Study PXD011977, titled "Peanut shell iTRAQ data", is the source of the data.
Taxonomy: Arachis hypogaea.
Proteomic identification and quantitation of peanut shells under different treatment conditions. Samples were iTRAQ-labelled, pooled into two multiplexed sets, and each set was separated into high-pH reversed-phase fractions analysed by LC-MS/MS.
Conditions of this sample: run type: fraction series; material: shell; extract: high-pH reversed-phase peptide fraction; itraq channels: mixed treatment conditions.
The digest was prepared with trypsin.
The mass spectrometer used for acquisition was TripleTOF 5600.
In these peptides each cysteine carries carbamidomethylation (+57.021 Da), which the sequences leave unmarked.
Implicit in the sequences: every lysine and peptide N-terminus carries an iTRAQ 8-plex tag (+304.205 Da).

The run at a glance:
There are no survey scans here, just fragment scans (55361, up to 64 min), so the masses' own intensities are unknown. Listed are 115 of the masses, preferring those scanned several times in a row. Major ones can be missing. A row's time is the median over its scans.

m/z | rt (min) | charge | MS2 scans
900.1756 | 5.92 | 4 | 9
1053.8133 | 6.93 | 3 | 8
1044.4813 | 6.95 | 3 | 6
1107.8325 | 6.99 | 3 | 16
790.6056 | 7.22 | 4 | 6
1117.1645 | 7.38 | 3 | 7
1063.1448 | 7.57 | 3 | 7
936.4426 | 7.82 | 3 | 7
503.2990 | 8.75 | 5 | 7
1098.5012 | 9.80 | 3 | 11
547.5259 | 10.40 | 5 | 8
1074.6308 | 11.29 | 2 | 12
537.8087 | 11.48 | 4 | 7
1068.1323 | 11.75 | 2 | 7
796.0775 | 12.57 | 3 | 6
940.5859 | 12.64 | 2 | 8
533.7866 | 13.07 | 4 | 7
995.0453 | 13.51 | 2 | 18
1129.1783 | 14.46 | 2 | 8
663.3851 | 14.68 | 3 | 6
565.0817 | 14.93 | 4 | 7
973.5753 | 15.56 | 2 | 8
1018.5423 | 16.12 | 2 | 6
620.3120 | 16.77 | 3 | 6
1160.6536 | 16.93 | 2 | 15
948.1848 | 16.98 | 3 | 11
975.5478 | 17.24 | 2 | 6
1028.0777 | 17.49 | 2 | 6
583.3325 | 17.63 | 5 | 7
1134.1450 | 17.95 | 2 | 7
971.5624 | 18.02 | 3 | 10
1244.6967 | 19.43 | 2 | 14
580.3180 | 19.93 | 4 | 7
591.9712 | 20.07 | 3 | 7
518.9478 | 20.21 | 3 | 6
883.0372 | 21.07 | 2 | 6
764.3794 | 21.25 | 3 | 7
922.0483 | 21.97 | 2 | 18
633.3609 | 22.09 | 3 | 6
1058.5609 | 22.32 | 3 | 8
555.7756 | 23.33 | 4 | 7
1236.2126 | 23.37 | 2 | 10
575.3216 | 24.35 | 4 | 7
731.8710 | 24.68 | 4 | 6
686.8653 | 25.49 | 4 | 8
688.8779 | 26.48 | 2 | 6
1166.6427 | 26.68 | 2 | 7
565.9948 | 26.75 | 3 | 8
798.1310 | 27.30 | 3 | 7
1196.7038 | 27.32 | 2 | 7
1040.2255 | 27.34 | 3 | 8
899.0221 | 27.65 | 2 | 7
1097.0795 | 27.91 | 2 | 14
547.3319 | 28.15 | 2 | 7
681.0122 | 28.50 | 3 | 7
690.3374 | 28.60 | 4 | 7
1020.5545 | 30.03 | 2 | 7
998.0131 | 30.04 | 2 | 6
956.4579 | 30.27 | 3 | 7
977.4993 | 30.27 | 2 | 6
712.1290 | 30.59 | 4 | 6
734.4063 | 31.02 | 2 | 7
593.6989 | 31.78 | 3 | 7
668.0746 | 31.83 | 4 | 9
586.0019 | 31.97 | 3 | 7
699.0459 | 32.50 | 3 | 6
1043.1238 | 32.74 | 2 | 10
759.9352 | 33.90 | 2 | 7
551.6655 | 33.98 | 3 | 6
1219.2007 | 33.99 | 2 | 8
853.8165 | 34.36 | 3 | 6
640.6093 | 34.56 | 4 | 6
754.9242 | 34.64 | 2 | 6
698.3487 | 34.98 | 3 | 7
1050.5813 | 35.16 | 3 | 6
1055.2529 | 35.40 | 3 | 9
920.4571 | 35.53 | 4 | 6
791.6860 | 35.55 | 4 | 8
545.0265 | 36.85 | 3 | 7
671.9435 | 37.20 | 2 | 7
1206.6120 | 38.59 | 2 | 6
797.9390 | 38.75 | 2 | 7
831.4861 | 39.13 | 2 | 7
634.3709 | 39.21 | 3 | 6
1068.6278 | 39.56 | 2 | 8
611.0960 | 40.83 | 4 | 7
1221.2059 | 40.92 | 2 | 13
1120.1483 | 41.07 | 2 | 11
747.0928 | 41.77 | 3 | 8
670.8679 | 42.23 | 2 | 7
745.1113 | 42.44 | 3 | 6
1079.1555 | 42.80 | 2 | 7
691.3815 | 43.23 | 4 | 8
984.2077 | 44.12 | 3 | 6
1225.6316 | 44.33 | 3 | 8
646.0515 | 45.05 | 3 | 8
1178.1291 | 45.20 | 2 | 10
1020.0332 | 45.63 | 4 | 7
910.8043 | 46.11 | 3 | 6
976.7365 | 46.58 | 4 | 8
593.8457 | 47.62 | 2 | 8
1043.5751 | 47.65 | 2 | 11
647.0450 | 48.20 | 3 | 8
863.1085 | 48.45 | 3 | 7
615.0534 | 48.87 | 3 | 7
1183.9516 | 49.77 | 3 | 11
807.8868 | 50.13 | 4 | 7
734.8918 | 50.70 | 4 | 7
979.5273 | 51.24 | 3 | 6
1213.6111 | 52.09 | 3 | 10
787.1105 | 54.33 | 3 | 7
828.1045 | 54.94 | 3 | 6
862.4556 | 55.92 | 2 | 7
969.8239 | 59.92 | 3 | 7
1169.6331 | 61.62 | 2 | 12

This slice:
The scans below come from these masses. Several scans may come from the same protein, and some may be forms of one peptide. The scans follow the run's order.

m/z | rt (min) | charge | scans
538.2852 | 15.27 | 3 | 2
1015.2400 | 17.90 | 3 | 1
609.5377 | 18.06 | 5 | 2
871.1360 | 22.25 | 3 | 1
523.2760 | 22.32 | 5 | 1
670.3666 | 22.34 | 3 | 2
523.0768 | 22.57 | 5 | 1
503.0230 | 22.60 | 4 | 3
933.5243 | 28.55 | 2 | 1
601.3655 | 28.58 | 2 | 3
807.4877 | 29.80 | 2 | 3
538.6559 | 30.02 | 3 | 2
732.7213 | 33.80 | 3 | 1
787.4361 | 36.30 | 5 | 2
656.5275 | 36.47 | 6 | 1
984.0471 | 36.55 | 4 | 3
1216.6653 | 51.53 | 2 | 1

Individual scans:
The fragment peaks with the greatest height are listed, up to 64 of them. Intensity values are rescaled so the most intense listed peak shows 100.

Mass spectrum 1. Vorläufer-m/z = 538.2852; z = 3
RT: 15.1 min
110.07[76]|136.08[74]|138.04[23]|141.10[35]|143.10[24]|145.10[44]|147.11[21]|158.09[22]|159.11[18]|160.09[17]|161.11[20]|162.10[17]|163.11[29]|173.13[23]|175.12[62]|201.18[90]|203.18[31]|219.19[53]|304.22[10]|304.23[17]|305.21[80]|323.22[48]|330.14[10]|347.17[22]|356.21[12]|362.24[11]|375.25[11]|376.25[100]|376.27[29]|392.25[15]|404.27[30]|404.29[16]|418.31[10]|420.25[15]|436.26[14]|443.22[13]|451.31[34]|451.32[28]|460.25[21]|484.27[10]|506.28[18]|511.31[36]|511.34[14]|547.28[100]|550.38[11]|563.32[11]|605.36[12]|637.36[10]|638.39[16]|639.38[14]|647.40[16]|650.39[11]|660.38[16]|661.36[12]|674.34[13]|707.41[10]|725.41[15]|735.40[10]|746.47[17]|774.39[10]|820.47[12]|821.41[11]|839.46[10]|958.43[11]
Explained peaks: 136.08 imm Y | 158.09 y1-NH3 | 175.12 y1 | 330.14 y3-NH3 | 347.17 y3 | 376.25 b1 | 443.22 y4-NH3 | 460.25 y4 | 547.28 y5 | 638.39 b3 | 660.38 y6 | 707.41 b4-H2O | 725.41 b4 | 839.46 b5
Sequence: AYVSNNLSLGDR (0.99)

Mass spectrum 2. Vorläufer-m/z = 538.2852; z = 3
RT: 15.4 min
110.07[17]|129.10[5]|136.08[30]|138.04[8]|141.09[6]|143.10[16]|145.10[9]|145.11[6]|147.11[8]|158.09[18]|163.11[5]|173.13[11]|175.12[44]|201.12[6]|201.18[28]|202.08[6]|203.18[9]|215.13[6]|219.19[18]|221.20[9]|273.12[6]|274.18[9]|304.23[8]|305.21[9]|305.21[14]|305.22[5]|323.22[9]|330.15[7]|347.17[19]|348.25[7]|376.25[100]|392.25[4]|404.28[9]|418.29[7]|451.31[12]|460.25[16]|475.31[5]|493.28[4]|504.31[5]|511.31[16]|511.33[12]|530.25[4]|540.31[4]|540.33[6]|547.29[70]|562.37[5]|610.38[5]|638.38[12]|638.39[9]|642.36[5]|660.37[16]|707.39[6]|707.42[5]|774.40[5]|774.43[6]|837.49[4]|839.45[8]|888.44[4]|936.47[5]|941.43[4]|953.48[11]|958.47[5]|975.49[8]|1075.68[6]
The same precursor as scan 1 and at about the same time. Recurring here: scan 1's b1, b5, y1, y3, y4, y5 and y6.
Explained peaks: 136.08 imm Y | 158.09 y1-NH3 | 173.13 int LS-CO | 175.12 y1 | 201.12 int LS | 202.08 int SN | 273.12 y2-NH3 | 305.21 whole tag | 330.15 y3-NH3 | 347.17 y3 | 348.25 a1 | 376.25 b1 | 460.25 y4 | 511.31 a2 | 530.25 y5-NH3 | 547.29 y5 | 610.38 a3 | 638.38 b3 | 642.36 y6-H2O | 660.37 y6 | 707.39 b4-H2O | 774.40 y7 | 839.45 b5 | 888.44 y8 | 936.47 b6-NH3 | 953.48 b6 | 958.47 y9-NH3 | 975.49 y9
Sequence: AYVSNNLSLGDR (0.99)

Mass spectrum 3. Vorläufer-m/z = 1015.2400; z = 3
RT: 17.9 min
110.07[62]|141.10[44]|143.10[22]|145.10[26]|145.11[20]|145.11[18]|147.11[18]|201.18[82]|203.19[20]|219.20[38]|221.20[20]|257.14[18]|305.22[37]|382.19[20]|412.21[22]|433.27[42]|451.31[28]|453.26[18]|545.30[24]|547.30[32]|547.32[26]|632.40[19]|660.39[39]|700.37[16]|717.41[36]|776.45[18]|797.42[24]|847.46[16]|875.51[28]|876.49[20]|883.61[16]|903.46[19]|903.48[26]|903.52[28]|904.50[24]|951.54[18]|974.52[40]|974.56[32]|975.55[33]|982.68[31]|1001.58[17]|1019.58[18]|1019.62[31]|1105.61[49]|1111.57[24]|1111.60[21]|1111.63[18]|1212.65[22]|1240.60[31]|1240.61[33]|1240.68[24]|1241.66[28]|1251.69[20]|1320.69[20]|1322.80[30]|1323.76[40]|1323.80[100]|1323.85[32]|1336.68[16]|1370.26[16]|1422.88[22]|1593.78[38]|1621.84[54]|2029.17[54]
Explained peaks: 110.07 imm H | 382.19 int PFH | 433.27 b1 | 547.30 b7-H2O++ | 547.32 b2 | 632.40 a3 | 660.39 b3 | 717.41 b4 | 883.61 y2 | 974.52 b6 | 982.68 y3 | 1111.60 b7 | 1240.68 y16-NH3++ | 1320.69 b9-NH3 | 1323.80 y6 | 1422.88 y7 | 1621.84 b11
Sequence: QNLGWAHEPFHVPEDVKK (0.99)

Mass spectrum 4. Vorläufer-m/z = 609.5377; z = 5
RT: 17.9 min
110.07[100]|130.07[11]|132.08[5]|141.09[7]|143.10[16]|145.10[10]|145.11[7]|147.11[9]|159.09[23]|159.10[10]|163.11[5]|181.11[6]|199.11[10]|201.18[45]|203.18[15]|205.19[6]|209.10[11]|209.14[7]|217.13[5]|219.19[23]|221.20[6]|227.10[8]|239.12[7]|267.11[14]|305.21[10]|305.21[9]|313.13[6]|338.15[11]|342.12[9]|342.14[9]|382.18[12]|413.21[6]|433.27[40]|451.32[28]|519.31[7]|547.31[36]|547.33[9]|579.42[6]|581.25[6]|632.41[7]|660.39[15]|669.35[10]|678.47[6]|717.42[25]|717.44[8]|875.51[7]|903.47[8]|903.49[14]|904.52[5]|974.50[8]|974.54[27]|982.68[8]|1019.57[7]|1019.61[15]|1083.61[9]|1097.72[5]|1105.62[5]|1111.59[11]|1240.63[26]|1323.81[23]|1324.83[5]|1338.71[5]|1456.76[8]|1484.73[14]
Same neutral mass as scan 3, in a different charge state and at about the same time. Shared peaks include that scan's b1, b3, b4, b6, b7, y3 and y6.
Explained peaks: 110.07 imm H | 159.09 imm W | 181.11 int AH-CO | 209.10 int AH | 267.11 int HE | 305.21 whole tag | 382.18 int PFH | 433.27 b1 | 451.32 y1 | 519.31 a2 | 547.31 b2 | 632.41 a3 | 660.39 b3 | 669.35 b9++ | 717.42 b4 | 903.49 b5 | 974.54 b6 | 982.68 y3 | 1097.72 y4 | 1111.59 b7 | 1240.63 b8 | 1323.81 y6 | 1456.76 a10 | 1484.73 b10
Sequence: QNLGWAHEPFHVPEDVKK (0.99)

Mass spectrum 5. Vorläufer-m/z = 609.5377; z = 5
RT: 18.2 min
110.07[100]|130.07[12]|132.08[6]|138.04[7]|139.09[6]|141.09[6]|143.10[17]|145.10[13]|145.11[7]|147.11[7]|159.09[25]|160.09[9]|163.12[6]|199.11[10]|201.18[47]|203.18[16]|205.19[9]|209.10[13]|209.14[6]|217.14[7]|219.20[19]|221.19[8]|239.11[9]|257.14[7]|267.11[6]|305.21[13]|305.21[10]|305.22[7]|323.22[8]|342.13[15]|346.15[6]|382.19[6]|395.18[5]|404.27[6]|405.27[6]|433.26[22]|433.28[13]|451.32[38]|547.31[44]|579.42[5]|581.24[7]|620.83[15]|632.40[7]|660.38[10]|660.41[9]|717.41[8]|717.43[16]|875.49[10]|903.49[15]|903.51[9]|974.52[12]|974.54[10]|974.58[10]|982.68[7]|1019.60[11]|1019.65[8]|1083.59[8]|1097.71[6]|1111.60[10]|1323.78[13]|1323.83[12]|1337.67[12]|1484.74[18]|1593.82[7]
The same precursor as scan 4 and at about the same time. Recurring here: scan 4's b5, b6, b7, b10, y1, y3, y4 and y6.
Explained peaks: 110.07 imm H | 159.09 imm W | 209.10 int AH | 239.11 int HE-CO | 267.11 int HE | 305.21 whole tag | 342.13 int PED | 395.18 int WAH | 405.27 a1 | 433.26 b1 | 451.32 y1 | 547.31 b2 | 620.83 b8++ | 632.40 a3 | 660.41 b3 | 717.43 b4 | 903.49 b5 | 974.54 b6 | 982.68 y3 | 1097.71 y4 | 1111.60 b7 | 1323.83 y6 | 1337.67 b9 | 1484.74 b10
Sequence: QNLGWAHEPFHVPEDVKK (0.99)

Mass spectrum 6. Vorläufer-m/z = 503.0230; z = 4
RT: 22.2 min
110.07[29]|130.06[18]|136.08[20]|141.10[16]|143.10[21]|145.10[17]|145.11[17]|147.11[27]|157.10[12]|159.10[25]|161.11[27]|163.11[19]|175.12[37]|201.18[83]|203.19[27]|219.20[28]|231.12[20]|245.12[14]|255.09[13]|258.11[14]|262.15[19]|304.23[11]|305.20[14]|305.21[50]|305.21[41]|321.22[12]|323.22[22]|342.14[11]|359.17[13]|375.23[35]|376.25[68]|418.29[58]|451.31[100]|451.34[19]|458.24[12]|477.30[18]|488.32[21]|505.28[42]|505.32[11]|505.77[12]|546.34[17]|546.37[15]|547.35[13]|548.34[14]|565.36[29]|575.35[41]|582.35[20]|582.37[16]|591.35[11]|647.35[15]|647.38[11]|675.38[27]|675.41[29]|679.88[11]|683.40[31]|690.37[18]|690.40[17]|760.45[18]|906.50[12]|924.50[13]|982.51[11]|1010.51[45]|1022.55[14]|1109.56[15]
Explained peaks: 175.12 y1 | 245.12 y2-NH3 | 262.15 y2 | 359.17 int SDR | 375.23 y3 | 376.25 b1 | 458.24 int SDRV | 477.30 a2 | 488.32 y4 | 505.28 b2 | 505.77 b6++ | 575.35 y5 | 690.37 y6 | 982.51 a6 | 1010.51 b6 | 1109.56 b7
Sequence: AEFSDRVPIN[Deamidated]SIISR (0.98)

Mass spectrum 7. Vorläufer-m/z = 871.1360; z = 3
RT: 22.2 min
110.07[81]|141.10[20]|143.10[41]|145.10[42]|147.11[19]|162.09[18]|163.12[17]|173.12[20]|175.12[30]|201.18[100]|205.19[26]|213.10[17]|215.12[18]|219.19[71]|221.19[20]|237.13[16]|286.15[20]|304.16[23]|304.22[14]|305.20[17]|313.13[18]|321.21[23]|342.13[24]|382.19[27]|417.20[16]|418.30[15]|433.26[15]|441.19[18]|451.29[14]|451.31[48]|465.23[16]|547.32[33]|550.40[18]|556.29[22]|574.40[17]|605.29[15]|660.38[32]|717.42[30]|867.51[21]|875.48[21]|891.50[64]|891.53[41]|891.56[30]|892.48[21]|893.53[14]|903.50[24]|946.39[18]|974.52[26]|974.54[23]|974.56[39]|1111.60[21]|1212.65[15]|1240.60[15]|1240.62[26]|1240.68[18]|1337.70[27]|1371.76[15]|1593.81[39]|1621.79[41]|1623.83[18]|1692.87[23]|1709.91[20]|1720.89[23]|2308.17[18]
Relative to scan 4, this peptide measures about 432.27 Da lighter. The peaks in common include scan 4's b2, b4, b5, b6, b7, b8 and y1.
Explained peaks: 110.07 imm H | 342.13 int PED | 382.19 int PFH | 451.31 y1 | 547.32 b2 | 556.29 b7++ | 717.42 b4 | 891.50 y5 | 903.50 b5 | 974.54 b6 | 1111.60 b7 | 1212.65 a8 | 1240.62 b8 | 1337.70 b9 | 1371.76 y9 | 1621.79 b11 | 1720.89 b12
Sequence: QNLGWAHEPFHVPEDVK (0.99)

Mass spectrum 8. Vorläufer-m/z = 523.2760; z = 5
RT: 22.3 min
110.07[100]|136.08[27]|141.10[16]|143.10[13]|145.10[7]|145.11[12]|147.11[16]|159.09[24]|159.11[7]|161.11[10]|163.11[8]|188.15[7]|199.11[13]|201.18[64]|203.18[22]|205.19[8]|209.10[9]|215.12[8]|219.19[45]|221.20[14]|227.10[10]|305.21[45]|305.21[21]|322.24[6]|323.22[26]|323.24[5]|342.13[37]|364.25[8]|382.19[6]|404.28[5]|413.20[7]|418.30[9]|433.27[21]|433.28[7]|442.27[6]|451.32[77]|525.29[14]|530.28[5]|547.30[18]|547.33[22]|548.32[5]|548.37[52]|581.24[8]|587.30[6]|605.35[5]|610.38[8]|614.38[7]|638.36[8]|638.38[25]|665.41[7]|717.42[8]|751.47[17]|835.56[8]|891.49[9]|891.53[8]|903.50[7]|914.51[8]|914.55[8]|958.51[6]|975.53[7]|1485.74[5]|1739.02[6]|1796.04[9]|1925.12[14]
Explained peaks: 110.07 imm H | 159.09 imm W | 305.21 whole tag | 342.13 int PED | 433.27 b1 | 451.32 y1 | 530.28 b2-NH3 | 547.30 b7-H2O++ | 665.41 y3 | 717.42 b4 | 891.49 y5 | 903.50 b5
Sequence: QNLGWAHEPFHVPEDVK with an M+1 precursor (0.55) / none of these (0.45)

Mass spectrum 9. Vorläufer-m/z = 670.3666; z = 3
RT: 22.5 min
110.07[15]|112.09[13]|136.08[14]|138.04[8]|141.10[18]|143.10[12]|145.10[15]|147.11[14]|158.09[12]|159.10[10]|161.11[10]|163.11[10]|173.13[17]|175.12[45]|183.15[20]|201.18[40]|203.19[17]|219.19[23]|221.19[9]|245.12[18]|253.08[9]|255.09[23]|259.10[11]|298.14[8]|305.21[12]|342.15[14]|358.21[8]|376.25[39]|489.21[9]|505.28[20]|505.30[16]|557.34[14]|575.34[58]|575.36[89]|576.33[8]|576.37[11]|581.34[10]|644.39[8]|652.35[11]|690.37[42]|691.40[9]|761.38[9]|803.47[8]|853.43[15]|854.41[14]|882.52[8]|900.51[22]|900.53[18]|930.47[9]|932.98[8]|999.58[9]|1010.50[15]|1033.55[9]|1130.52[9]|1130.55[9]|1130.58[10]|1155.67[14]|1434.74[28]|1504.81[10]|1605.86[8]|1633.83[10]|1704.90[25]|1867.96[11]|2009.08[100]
The same neutral mass as scan 6, in a different charge state and at about the same time. The peaks in common include scan 6's b1, b6, y1, y5 and y6.
Explained peaks: 112.09 imm R-NH3 | 158.09 y1-NH3 | 175.12 y1 | 245.12 y2-NH3 | 358.21 y3-NH3 | 376.25 b1 | 505.30 b2 | 557.34 y5-H2O | 575.36 y5 | 652.35 b3 | 690.37 y6 | 761.38 b11++ | 803.47 y7 | 854.41 b5 | 882.52 y8-H2O | 900.51 y8 | 999.58 y9 | 1010.50 b6 | 1155.67 y10 | 1434.74 b10 | 1504.81 y13 | 1633.83 y14 | 2009.08 precursor
Sequence: AEFSDRVPIN[Deamidated]SIISR (0.99)

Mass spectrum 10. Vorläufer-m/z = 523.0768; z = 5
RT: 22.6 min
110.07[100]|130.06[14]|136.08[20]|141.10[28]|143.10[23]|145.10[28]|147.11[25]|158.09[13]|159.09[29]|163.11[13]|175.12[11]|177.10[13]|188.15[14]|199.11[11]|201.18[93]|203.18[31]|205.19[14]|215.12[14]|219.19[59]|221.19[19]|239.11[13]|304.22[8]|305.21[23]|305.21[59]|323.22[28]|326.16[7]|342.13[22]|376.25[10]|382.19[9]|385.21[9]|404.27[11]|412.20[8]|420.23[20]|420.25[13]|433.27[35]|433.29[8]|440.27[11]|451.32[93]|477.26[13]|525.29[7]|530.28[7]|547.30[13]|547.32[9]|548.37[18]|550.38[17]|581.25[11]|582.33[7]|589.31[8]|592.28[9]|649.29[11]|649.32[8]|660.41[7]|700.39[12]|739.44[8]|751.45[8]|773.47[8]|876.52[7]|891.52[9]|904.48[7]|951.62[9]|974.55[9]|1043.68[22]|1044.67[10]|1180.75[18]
Same neutral mass as scan 7, at another charge and at about the same time. The peaks in common include scan 7's b2, b6 and y1.
Explained peaks: 110.07 imm H | 159.09 imm W | 305.21 whole tag | 382.19 int PFH | 433.27 b1 | 451.32 y1 | 530.28 b2-NH3 | 547.30 b7-H2O++ | 547.32 b2 | 550.38 y2 | 700.39 b4-NH3 | 891.52 y5 | 974.55 b6
Sequence: QNLGWAHEPFHVPEDVK (0.90)

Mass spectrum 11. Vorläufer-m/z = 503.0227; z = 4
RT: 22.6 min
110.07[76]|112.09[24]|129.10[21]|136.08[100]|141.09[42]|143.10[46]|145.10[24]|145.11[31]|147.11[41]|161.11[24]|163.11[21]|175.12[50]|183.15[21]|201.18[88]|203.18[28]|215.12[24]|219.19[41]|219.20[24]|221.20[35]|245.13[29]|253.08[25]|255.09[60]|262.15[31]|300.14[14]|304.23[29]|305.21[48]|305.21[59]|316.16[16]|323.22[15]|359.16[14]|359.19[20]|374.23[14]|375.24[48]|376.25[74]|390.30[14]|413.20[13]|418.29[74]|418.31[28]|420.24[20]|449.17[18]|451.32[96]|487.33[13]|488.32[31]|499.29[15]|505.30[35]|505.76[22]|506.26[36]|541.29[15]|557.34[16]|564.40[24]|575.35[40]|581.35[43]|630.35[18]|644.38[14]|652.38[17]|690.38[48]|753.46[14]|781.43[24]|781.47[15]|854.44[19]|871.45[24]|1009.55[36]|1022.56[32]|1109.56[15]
Same precursor as scan 6 and at about the same time. The peaks in common include scan 6's b1, y1, y2, y3, y4, y5 and y6.
Explained peaks: 112.09 imm R-NH3 | 175.12 y1 | 245.13 y2-NH3 | 262.15 y2 | 375.24 y3 | 376.25 b1 | 488.32 y4 | 505.30 b2 | 505.76 b6++ | 557.34 y5-H2O | 575.35 y5 | 690.38 y6
Sequence: AEFSDRVPIN[Deamidated]SIISR (0.98)

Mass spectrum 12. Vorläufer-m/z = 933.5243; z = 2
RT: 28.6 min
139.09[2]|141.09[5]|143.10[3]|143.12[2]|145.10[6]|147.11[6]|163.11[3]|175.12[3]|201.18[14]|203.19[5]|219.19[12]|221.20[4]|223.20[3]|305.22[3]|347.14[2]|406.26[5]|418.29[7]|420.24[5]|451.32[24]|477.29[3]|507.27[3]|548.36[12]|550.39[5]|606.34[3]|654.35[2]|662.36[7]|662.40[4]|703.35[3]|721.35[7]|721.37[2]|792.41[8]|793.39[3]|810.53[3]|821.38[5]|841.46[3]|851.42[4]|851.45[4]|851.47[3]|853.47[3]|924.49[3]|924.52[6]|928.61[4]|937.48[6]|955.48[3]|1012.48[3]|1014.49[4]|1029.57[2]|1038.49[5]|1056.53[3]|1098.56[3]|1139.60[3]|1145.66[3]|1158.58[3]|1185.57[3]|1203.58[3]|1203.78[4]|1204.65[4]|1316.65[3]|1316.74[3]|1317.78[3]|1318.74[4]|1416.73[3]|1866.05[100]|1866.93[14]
Explained peaks: 406.26 b1 | 451.32 y1 | 477.29 b2 | 550.39 y2 | 606.34 b3 | 703.35 b4-H2O | 721.37 b4 | 792.41 b5 | 810.53 y4 | 924.52 precursor-H2O++ | 955.48 b6 | 1038.49 b7-H2O | 1056.53 b7 | 1185.57 b8-H2O | 1203.58 b8 | 1316.65 b9 | 1866.05 precursor
Sequence: TAEDAYTFLVK (0.99)

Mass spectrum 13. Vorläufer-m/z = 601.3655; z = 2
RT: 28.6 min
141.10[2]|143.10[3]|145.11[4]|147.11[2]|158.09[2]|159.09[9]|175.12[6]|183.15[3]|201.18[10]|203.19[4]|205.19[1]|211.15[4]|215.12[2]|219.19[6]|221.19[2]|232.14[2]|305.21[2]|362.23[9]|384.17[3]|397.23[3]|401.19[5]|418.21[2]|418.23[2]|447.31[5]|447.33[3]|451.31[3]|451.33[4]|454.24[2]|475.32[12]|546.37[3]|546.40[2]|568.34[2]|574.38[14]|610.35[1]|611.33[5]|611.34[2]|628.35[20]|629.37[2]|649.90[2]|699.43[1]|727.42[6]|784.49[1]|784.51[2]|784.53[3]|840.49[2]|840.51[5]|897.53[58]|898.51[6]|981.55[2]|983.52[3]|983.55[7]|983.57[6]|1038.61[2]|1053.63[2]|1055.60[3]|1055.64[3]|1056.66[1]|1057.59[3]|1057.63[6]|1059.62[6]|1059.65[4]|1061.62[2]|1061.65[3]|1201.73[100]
Explained peaks: 158.09 y1-NH3 | 159.09 imm W | 175.12 y1 | 215.12 y2-NH3 | 232.14 y2 | 362.23 b1 | 401.19 y3-NH3 | 418.23 y3 | 447.33 a2 | 454.24 int PLWG | 475.32 b2 | 546.40 a3 | 574.38 b3 | 611.33 y5-NH3 | 628.35 y5 | 727.42 y6 | 784.53 b5 | 840.51 y7 | 1201.73 precursor
Sequence: GLVPLWGR (0.99)

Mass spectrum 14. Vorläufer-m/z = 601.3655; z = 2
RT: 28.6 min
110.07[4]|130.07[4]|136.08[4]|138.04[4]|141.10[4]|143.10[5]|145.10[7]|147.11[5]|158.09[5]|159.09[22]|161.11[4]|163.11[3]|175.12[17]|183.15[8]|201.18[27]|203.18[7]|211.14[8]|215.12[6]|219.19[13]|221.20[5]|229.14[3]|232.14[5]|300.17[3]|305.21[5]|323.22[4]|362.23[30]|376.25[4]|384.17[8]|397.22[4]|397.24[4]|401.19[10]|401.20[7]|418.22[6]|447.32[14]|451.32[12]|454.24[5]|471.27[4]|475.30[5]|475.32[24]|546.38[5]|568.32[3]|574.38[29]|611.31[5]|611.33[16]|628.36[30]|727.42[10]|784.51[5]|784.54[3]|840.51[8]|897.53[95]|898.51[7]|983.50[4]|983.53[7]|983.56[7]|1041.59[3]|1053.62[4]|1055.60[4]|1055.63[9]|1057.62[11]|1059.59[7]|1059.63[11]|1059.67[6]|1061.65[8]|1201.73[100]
Same precursor as scan 13 and at about the same time. Recurring here: scan 13's b3, b5, y1, y2, y3, y5, y6 and y7.
Explained peaks: 158.09 y1-NH3 | 159.09 imm W | 175.12 y1 | 232.14 y2 | 305.21 whole tag | 362.23 b1 | 401.19 y3-NH3 | 418.22 y3 | 447.32 a2 | 454.24 int PLWG | 475.32 b2 | 546.38 a3 | 574.38 b3 | 611.33 y5-NH3 | 628.36 y5 | 727.42 y6 | 784.51 b5 | 840.51 y7 | 1201.73 precursor
Sequence: GLVPLWGR (0.99)

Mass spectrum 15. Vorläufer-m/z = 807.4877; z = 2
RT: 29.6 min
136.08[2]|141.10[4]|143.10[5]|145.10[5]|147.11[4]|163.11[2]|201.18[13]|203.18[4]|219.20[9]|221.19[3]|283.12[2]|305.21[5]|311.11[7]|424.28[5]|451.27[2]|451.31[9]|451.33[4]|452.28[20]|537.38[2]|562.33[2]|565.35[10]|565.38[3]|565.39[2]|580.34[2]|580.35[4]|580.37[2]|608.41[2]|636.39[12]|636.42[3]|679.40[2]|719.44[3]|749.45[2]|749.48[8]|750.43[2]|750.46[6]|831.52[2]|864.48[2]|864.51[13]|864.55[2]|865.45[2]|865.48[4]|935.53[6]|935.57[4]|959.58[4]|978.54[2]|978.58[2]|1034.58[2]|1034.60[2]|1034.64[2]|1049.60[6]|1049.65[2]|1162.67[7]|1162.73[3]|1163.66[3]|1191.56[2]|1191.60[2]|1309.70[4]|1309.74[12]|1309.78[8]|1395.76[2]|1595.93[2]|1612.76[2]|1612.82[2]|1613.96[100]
Explained peaks: 424.28 a1 | 451.31 y1 | 452.28 b1 | 537.38 a2 | 565.35 b2 | 580.35 y2 | 608.41 a3 | 636.39 b3 | 749.48 b4 | 750.46 y4 | 864.51 b5 | 865.48 y5 | 935.53 b6 | 978.58 y6 | 1034.60 b7 | 1049.60 y7 | 1162.67 y8 | 1163.66 b8 | 1613.96 precursor
Sequence: FLAIDAVEK (0.99)

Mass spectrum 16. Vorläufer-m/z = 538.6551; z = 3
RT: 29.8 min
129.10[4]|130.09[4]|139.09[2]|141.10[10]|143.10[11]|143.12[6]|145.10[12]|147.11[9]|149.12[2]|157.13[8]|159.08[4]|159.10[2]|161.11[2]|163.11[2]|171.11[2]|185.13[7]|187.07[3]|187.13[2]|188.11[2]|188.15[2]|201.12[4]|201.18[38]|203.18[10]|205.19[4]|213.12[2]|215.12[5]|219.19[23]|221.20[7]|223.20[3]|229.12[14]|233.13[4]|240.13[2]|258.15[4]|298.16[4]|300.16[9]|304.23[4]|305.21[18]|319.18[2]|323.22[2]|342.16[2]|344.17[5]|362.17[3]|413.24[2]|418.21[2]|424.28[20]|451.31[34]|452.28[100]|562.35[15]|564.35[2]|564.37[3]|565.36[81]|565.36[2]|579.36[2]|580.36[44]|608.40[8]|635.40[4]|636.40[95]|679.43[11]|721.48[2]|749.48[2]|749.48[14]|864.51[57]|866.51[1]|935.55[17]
The same neutral mass as scan 15, at another charge and at about the same time. The peaks in common include scan 15's b1, b2, b3, b4, b5, b6, y1 and y2.
Explained peaks: 143.12 int AV-CO | 157.13 int LA-CO | 159.08 int DA-CO | 171.11 int AV | 185.13 int LA | 187.07 int DA | 201.12 int ID-CO | 229.12 int ID | 300.16 int AID | 305.21 whole tag | 413.24 int LAID | 424.28 a1 | 451.31 y1 | 452.28 b1 | 562.35 y2-H2O | 565.36 b2 | 580.36 y2 | 608.40 a3 | 636.40 b3 | 679.43 y3 | 721.48 a4 | 749.48 b4 | 864.51 b5 | 935.55 b6
Sequence: FLAIDAVEK (0.99)

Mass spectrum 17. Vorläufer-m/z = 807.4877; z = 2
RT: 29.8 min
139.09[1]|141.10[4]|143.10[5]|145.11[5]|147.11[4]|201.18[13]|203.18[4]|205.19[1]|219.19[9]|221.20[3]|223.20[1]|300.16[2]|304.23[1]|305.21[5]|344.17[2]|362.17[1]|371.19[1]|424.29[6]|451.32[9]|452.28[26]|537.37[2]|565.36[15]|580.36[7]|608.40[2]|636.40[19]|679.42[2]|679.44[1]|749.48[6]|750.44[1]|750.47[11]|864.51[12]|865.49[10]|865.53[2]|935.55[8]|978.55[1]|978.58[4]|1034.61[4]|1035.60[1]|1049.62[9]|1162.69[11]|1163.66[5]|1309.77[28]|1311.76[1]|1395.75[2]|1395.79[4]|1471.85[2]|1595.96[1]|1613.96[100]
The same precursor as scan 15 and at about the same time. The peaks in common include that scan's b8, y1, y2, y4, y5, y6, y7 and y8.
Explained peaks: 305.21 whole tag | 371.19 int AIDA | 424.29 a1 | 451.32 y1 | 452.28 b1 | 537.37 a2 | 565.36 b2 | 580.36 y2 | 608.40 a3 | 636.40 b3 | 679.42 y3 | 749.48 b4 | 750.47 y4 | 864.51 b5 | 865.49 y5 | 935.55 b6 | 978.58 y6 | 1034.61 b7 | 1049.62 y7 | 1162.69 y8 | 1163.66 b8 | 1613.96 precursor
Sequence: FLAIDAVEK (0.99)

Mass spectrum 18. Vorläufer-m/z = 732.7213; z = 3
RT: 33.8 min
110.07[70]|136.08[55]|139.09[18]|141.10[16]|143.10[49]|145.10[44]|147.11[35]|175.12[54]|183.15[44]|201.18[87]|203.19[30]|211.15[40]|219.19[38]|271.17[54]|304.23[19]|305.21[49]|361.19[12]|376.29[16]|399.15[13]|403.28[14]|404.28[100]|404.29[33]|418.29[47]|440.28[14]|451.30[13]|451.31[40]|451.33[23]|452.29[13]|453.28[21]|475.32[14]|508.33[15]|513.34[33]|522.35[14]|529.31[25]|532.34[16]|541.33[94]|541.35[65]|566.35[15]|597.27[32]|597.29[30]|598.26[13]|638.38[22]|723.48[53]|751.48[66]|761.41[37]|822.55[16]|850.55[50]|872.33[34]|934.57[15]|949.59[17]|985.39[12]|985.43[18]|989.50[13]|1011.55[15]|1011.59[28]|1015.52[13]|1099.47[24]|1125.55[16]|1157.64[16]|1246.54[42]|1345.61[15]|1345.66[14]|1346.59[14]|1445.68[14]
Explained peaks: 110.07 imm H | 136.08 imm Y | 175.12 y1 | 271.17 b2++ | 361.19 int VFN | 376.29 a1 | 404.28 b1 | 513.34 a2 | 597.27 y4 | 751.48 b4 | 822.55 a5 | 850.55 b5 | 872.33 y6 | 985.43 y7 | 1099.47 y8 | 1246.54 y9 | 1345.61 y10
Sequence: VHPLVVFNICDCYVR with an M+1 precursor (0.99)

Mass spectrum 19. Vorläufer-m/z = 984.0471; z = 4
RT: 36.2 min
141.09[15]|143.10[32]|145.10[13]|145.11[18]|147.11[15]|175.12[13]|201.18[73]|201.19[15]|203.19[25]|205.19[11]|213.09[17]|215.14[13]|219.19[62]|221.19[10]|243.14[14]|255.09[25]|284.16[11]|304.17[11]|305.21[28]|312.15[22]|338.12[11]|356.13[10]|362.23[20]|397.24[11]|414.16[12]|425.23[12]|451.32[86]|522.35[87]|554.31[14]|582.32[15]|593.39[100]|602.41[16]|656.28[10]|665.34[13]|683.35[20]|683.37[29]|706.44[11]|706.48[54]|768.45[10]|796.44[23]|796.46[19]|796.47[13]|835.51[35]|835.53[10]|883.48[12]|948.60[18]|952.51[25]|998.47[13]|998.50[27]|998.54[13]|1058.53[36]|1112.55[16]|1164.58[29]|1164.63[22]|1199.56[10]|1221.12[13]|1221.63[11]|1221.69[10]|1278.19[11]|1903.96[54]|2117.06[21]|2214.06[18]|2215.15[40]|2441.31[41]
Explained peaks: 213.09 int PD | 215.14 int TI | 305.21 whole tag | 312.15 int PDV | 362.23 b1 | 451.32 y1 | 522.35 y2 | 582.32 b3 | 593.39 y3 | 683.37 b4 | 706.48 y4 | 768.45 a5 | 796.46 b5 | 835.53 y5 | 883.48 b6 | 948.60 y6 | 952.51 b13++ | 998.50 b7 | 1058.53 b15++ | 1112.55 b8 | 1164.63 b17++ | 1221.69 y9 | 1903.96 b13 | 2215.15 b16 | 2441.31 b18
Sequence: GGYTISDNSTGNKPDVILIGTGSELEIAAK (0.99)

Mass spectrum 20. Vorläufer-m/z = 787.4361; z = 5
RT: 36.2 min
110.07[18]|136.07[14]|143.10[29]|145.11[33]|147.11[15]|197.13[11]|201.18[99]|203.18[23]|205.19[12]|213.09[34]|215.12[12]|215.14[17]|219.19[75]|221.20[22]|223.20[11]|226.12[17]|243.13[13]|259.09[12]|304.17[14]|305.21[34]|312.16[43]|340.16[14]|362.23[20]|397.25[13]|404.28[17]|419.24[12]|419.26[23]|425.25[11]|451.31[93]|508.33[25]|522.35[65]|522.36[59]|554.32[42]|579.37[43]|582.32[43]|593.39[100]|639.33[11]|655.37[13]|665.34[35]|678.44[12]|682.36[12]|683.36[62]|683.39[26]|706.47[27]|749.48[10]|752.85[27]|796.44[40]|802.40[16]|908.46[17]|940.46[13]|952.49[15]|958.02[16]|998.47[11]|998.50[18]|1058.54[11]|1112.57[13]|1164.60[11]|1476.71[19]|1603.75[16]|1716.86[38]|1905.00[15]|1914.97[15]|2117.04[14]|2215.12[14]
The same neutral mass as scan 19, at another charge and at about the same time. The peaks in common include that scan's b7, b8, b15++, b16, y1, y2, y3 and y4.
Explained peaks: 136.07 imm Y | 305.21 whole tag | 362.23 b1 | 419.26 b2 | 451.31 y1 | 522.36 y2 | 554.32 a3 | 582.32 b3 | 593.39 y3 | 665.34 b4-H2O | 683.36 b4 | 706.47 y4 | 796.44 b5 | 952.49 b13++ | 998.50 b7 | 1058.54 b15++ | 1112.57 b8 | 1164.60 b17++ | 2215.12 b16
Sequence: GGYTISDNSTGNKPDVILIGTGSELEIAAK (0.99)

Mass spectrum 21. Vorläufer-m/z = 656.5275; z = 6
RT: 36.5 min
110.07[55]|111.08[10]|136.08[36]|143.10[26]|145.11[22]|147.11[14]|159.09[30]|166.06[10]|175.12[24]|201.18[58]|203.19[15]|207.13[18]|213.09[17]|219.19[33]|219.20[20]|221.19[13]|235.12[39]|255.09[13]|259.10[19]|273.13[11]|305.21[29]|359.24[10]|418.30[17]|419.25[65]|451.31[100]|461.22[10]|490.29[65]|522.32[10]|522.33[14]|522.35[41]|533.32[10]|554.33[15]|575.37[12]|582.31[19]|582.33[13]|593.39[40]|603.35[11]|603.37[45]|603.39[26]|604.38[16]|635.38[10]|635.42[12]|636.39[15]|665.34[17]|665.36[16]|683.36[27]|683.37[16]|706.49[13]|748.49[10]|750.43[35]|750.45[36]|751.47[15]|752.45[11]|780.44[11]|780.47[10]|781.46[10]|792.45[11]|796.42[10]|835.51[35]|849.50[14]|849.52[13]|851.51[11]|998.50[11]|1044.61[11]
Explained peaks: 136.08 imm Y | 305.21 whole tag | 419.25 b2 | 451.31 y1 | 522.35 y2 | 554.33 a3 | 582.33 b3 | 593.39 y3 | 665.36 b4-H2O | 683.37 b4 | 706.49 y4 | 835.51 y5 | 851.51 y14-NH3++ | 998.50 b7
Sequence: GGYTISDNSTGNKPDVILIGTGSELEIAAK with an M+1 precursor (0.35) / GGYTISDN[Deamidated]STGNKPDVILIGTGSELEIAAK (0.30) / GGYTISDNSTGN[Deamidated]KPDVILIGTGSELEIAAK (0.20)
The 1 Da shift has two readings: isotope or deamidation.

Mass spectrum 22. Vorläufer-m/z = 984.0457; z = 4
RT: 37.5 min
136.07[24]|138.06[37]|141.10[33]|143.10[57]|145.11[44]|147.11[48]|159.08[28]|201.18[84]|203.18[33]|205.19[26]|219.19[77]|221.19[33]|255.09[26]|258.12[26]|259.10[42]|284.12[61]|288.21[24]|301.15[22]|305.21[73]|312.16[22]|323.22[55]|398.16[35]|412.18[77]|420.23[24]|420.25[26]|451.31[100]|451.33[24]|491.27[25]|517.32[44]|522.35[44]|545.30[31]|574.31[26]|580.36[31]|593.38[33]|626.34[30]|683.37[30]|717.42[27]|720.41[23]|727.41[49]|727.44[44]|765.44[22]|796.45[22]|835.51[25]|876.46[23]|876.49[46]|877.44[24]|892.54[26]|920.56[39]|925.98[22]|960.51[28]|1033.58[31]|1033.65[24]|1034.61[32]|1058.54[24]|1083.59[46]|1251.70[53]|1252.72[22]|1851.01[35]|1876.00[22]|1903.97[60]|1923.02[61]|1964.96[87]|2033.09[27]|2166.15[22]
The same precursor as scan 19. Shared peaks include that scan's b4, b5, b13, b15++, y1, y2 and y3.
Explained peaks: 136.07 imm Y | 305.21 whole tag | 451.31 y1 | 522.35 y2 | 574.31 y8-NH3++ | 593.38 y3 | 683.37 b4 | 796.45 b5 | 835.51 y5 | 1058.54 b15++ | 1903.97 b13
Sequence: GGYTISDNSTGNKPDVILIGTGSELEIAAK (0.60) / none of these (0.40)

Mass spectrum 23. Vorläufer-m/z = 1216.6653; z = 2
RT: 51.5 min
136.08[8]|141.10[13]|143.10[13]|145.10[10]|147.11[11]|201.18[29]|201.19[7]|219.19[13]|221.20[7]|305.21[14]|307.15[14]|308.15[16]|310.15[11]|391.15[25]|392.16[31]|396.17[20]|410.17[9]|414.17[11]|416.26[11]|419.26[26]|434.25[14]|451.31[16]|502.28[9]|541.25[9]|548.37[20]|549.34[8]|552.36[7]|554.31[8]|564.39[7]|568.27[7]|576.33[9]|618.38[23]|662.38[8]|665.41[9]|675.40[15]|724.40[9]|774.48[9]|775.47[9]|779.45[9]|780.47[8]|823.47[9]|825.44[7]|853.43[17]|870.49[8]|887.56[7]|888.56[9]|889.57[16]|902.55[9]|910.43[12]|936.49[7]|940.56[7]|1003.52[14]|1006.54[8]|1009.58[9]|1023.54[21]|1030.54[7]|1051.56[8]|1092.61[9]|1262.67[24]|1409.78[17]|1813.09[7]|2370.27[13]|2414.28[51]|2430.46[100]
Explained peaks: 136.08 imm Y | 416.26 y4 | 419.26 b1 | 549.34 a3 | 724.40 b4 | 853.43 b5 | 1023.54 b7 | 1262.67 y13 | 1409.78 y14
Sequence: NTGFEGLFLGGNYVSGVALGR (0.90)

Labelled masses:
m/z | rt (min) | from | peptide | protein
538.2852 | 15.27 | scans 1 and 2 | AYVSNNLSLGDR | Eukaryotic translation initiation factor 3 subunit F (A0A444X2Q0)
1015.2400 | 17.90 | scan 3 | QNLGWAHEPFHVPEDVKK | transketolase (A0A445E6W9)
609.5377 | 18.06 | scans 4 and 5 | QNLGWAHEPFHVPEDVKK | transketolase (A0A445E6W9)
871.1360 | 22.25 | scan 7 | QNLGWAHEPFHVPEDVK | transketolase (A0A445E6W9)
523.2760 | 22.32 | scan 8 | QNLGWAHEPFHVPEDVK with an M+1 precursor (uncertain) | transketolase (A0A445E6W9), if the peptide is right
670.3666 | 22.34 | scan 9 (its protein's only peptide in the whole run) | AEFSDRVPIN[Deamidated]SIISR | asparagine--tRNA ligase (A0A444YZE4) (rests on one peptide)
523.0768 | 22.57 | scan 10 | QNLGWAHEPFHVPEDVK | transketolase (A0A445E6W9)
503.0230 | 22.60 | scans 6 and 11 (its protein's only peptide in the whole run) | AEFSDRVPIN[Deamidated]SIISR | asparagine--tRNA ligase (A0A444YZE4) (rests on one peptide)
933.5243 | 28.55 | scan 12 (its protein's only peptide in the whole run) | TAEDAYTFLVK | Carboxypeptidase (A0A445BD24) (rests on one peptide)
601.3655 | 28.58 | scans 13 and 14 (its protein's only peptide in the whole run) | GLVPLWGR | Mitochondrial phosphate carrier protein (A0A445B337) (rests on one peptide)
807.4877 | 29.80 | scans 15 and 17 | FLAIDAVEK | transketolase (A0A445E6W9)
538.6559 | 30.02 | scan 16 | FLAIDAVEK | transketolase (A0A445E6W9)
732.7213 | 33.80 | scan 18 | VHPLVVFNICDCYVR with an M+1 precursor | Eukaryotic translation initiation factor 3 subunit F (A0A444X2Q0)
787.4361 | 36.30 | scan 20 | GGYTISDNSTGNKPDVILIGTGSELEIAAK | transketolase (A0A445E6W9)
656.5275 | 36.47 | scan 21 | GGYTISDNSTGNKPDVILIGTGSELEIAAK with an M+1 precursor (uncertain) | transketolase (A0A445E6W9)
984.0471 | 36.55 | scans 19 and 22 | GGYTISDNSTGNKPDVILIGTGSELEIAAK | transketolase (A0A445E6W9)
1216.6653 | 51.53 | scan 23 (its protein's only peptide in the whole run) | NTGFEGLFLGGNYVSGVALGR | Protoporphyrinogen oxidase (A0A445BLL4) (rests on one peptide)

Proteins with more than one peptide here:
- Scans 1, 2 and 18: 2 peptides of Eukaryotic translation initiation factor 3 subunit F (Ahy_A10g049714, A0A444X2Q0). These scans cover residues 25-39 and 147-158 of its 288 residues.
- Scans 3, 4, 5, 7, 10, 15, 16, 17, 19, 20 and 21: 4 peptides of transketolase (Ahy_A02g005400, A0A445E6W9). These scans cover residues 87-95, 351-368 and 612-641 of its 738 residues. Scans 8 and 22 may belong here too.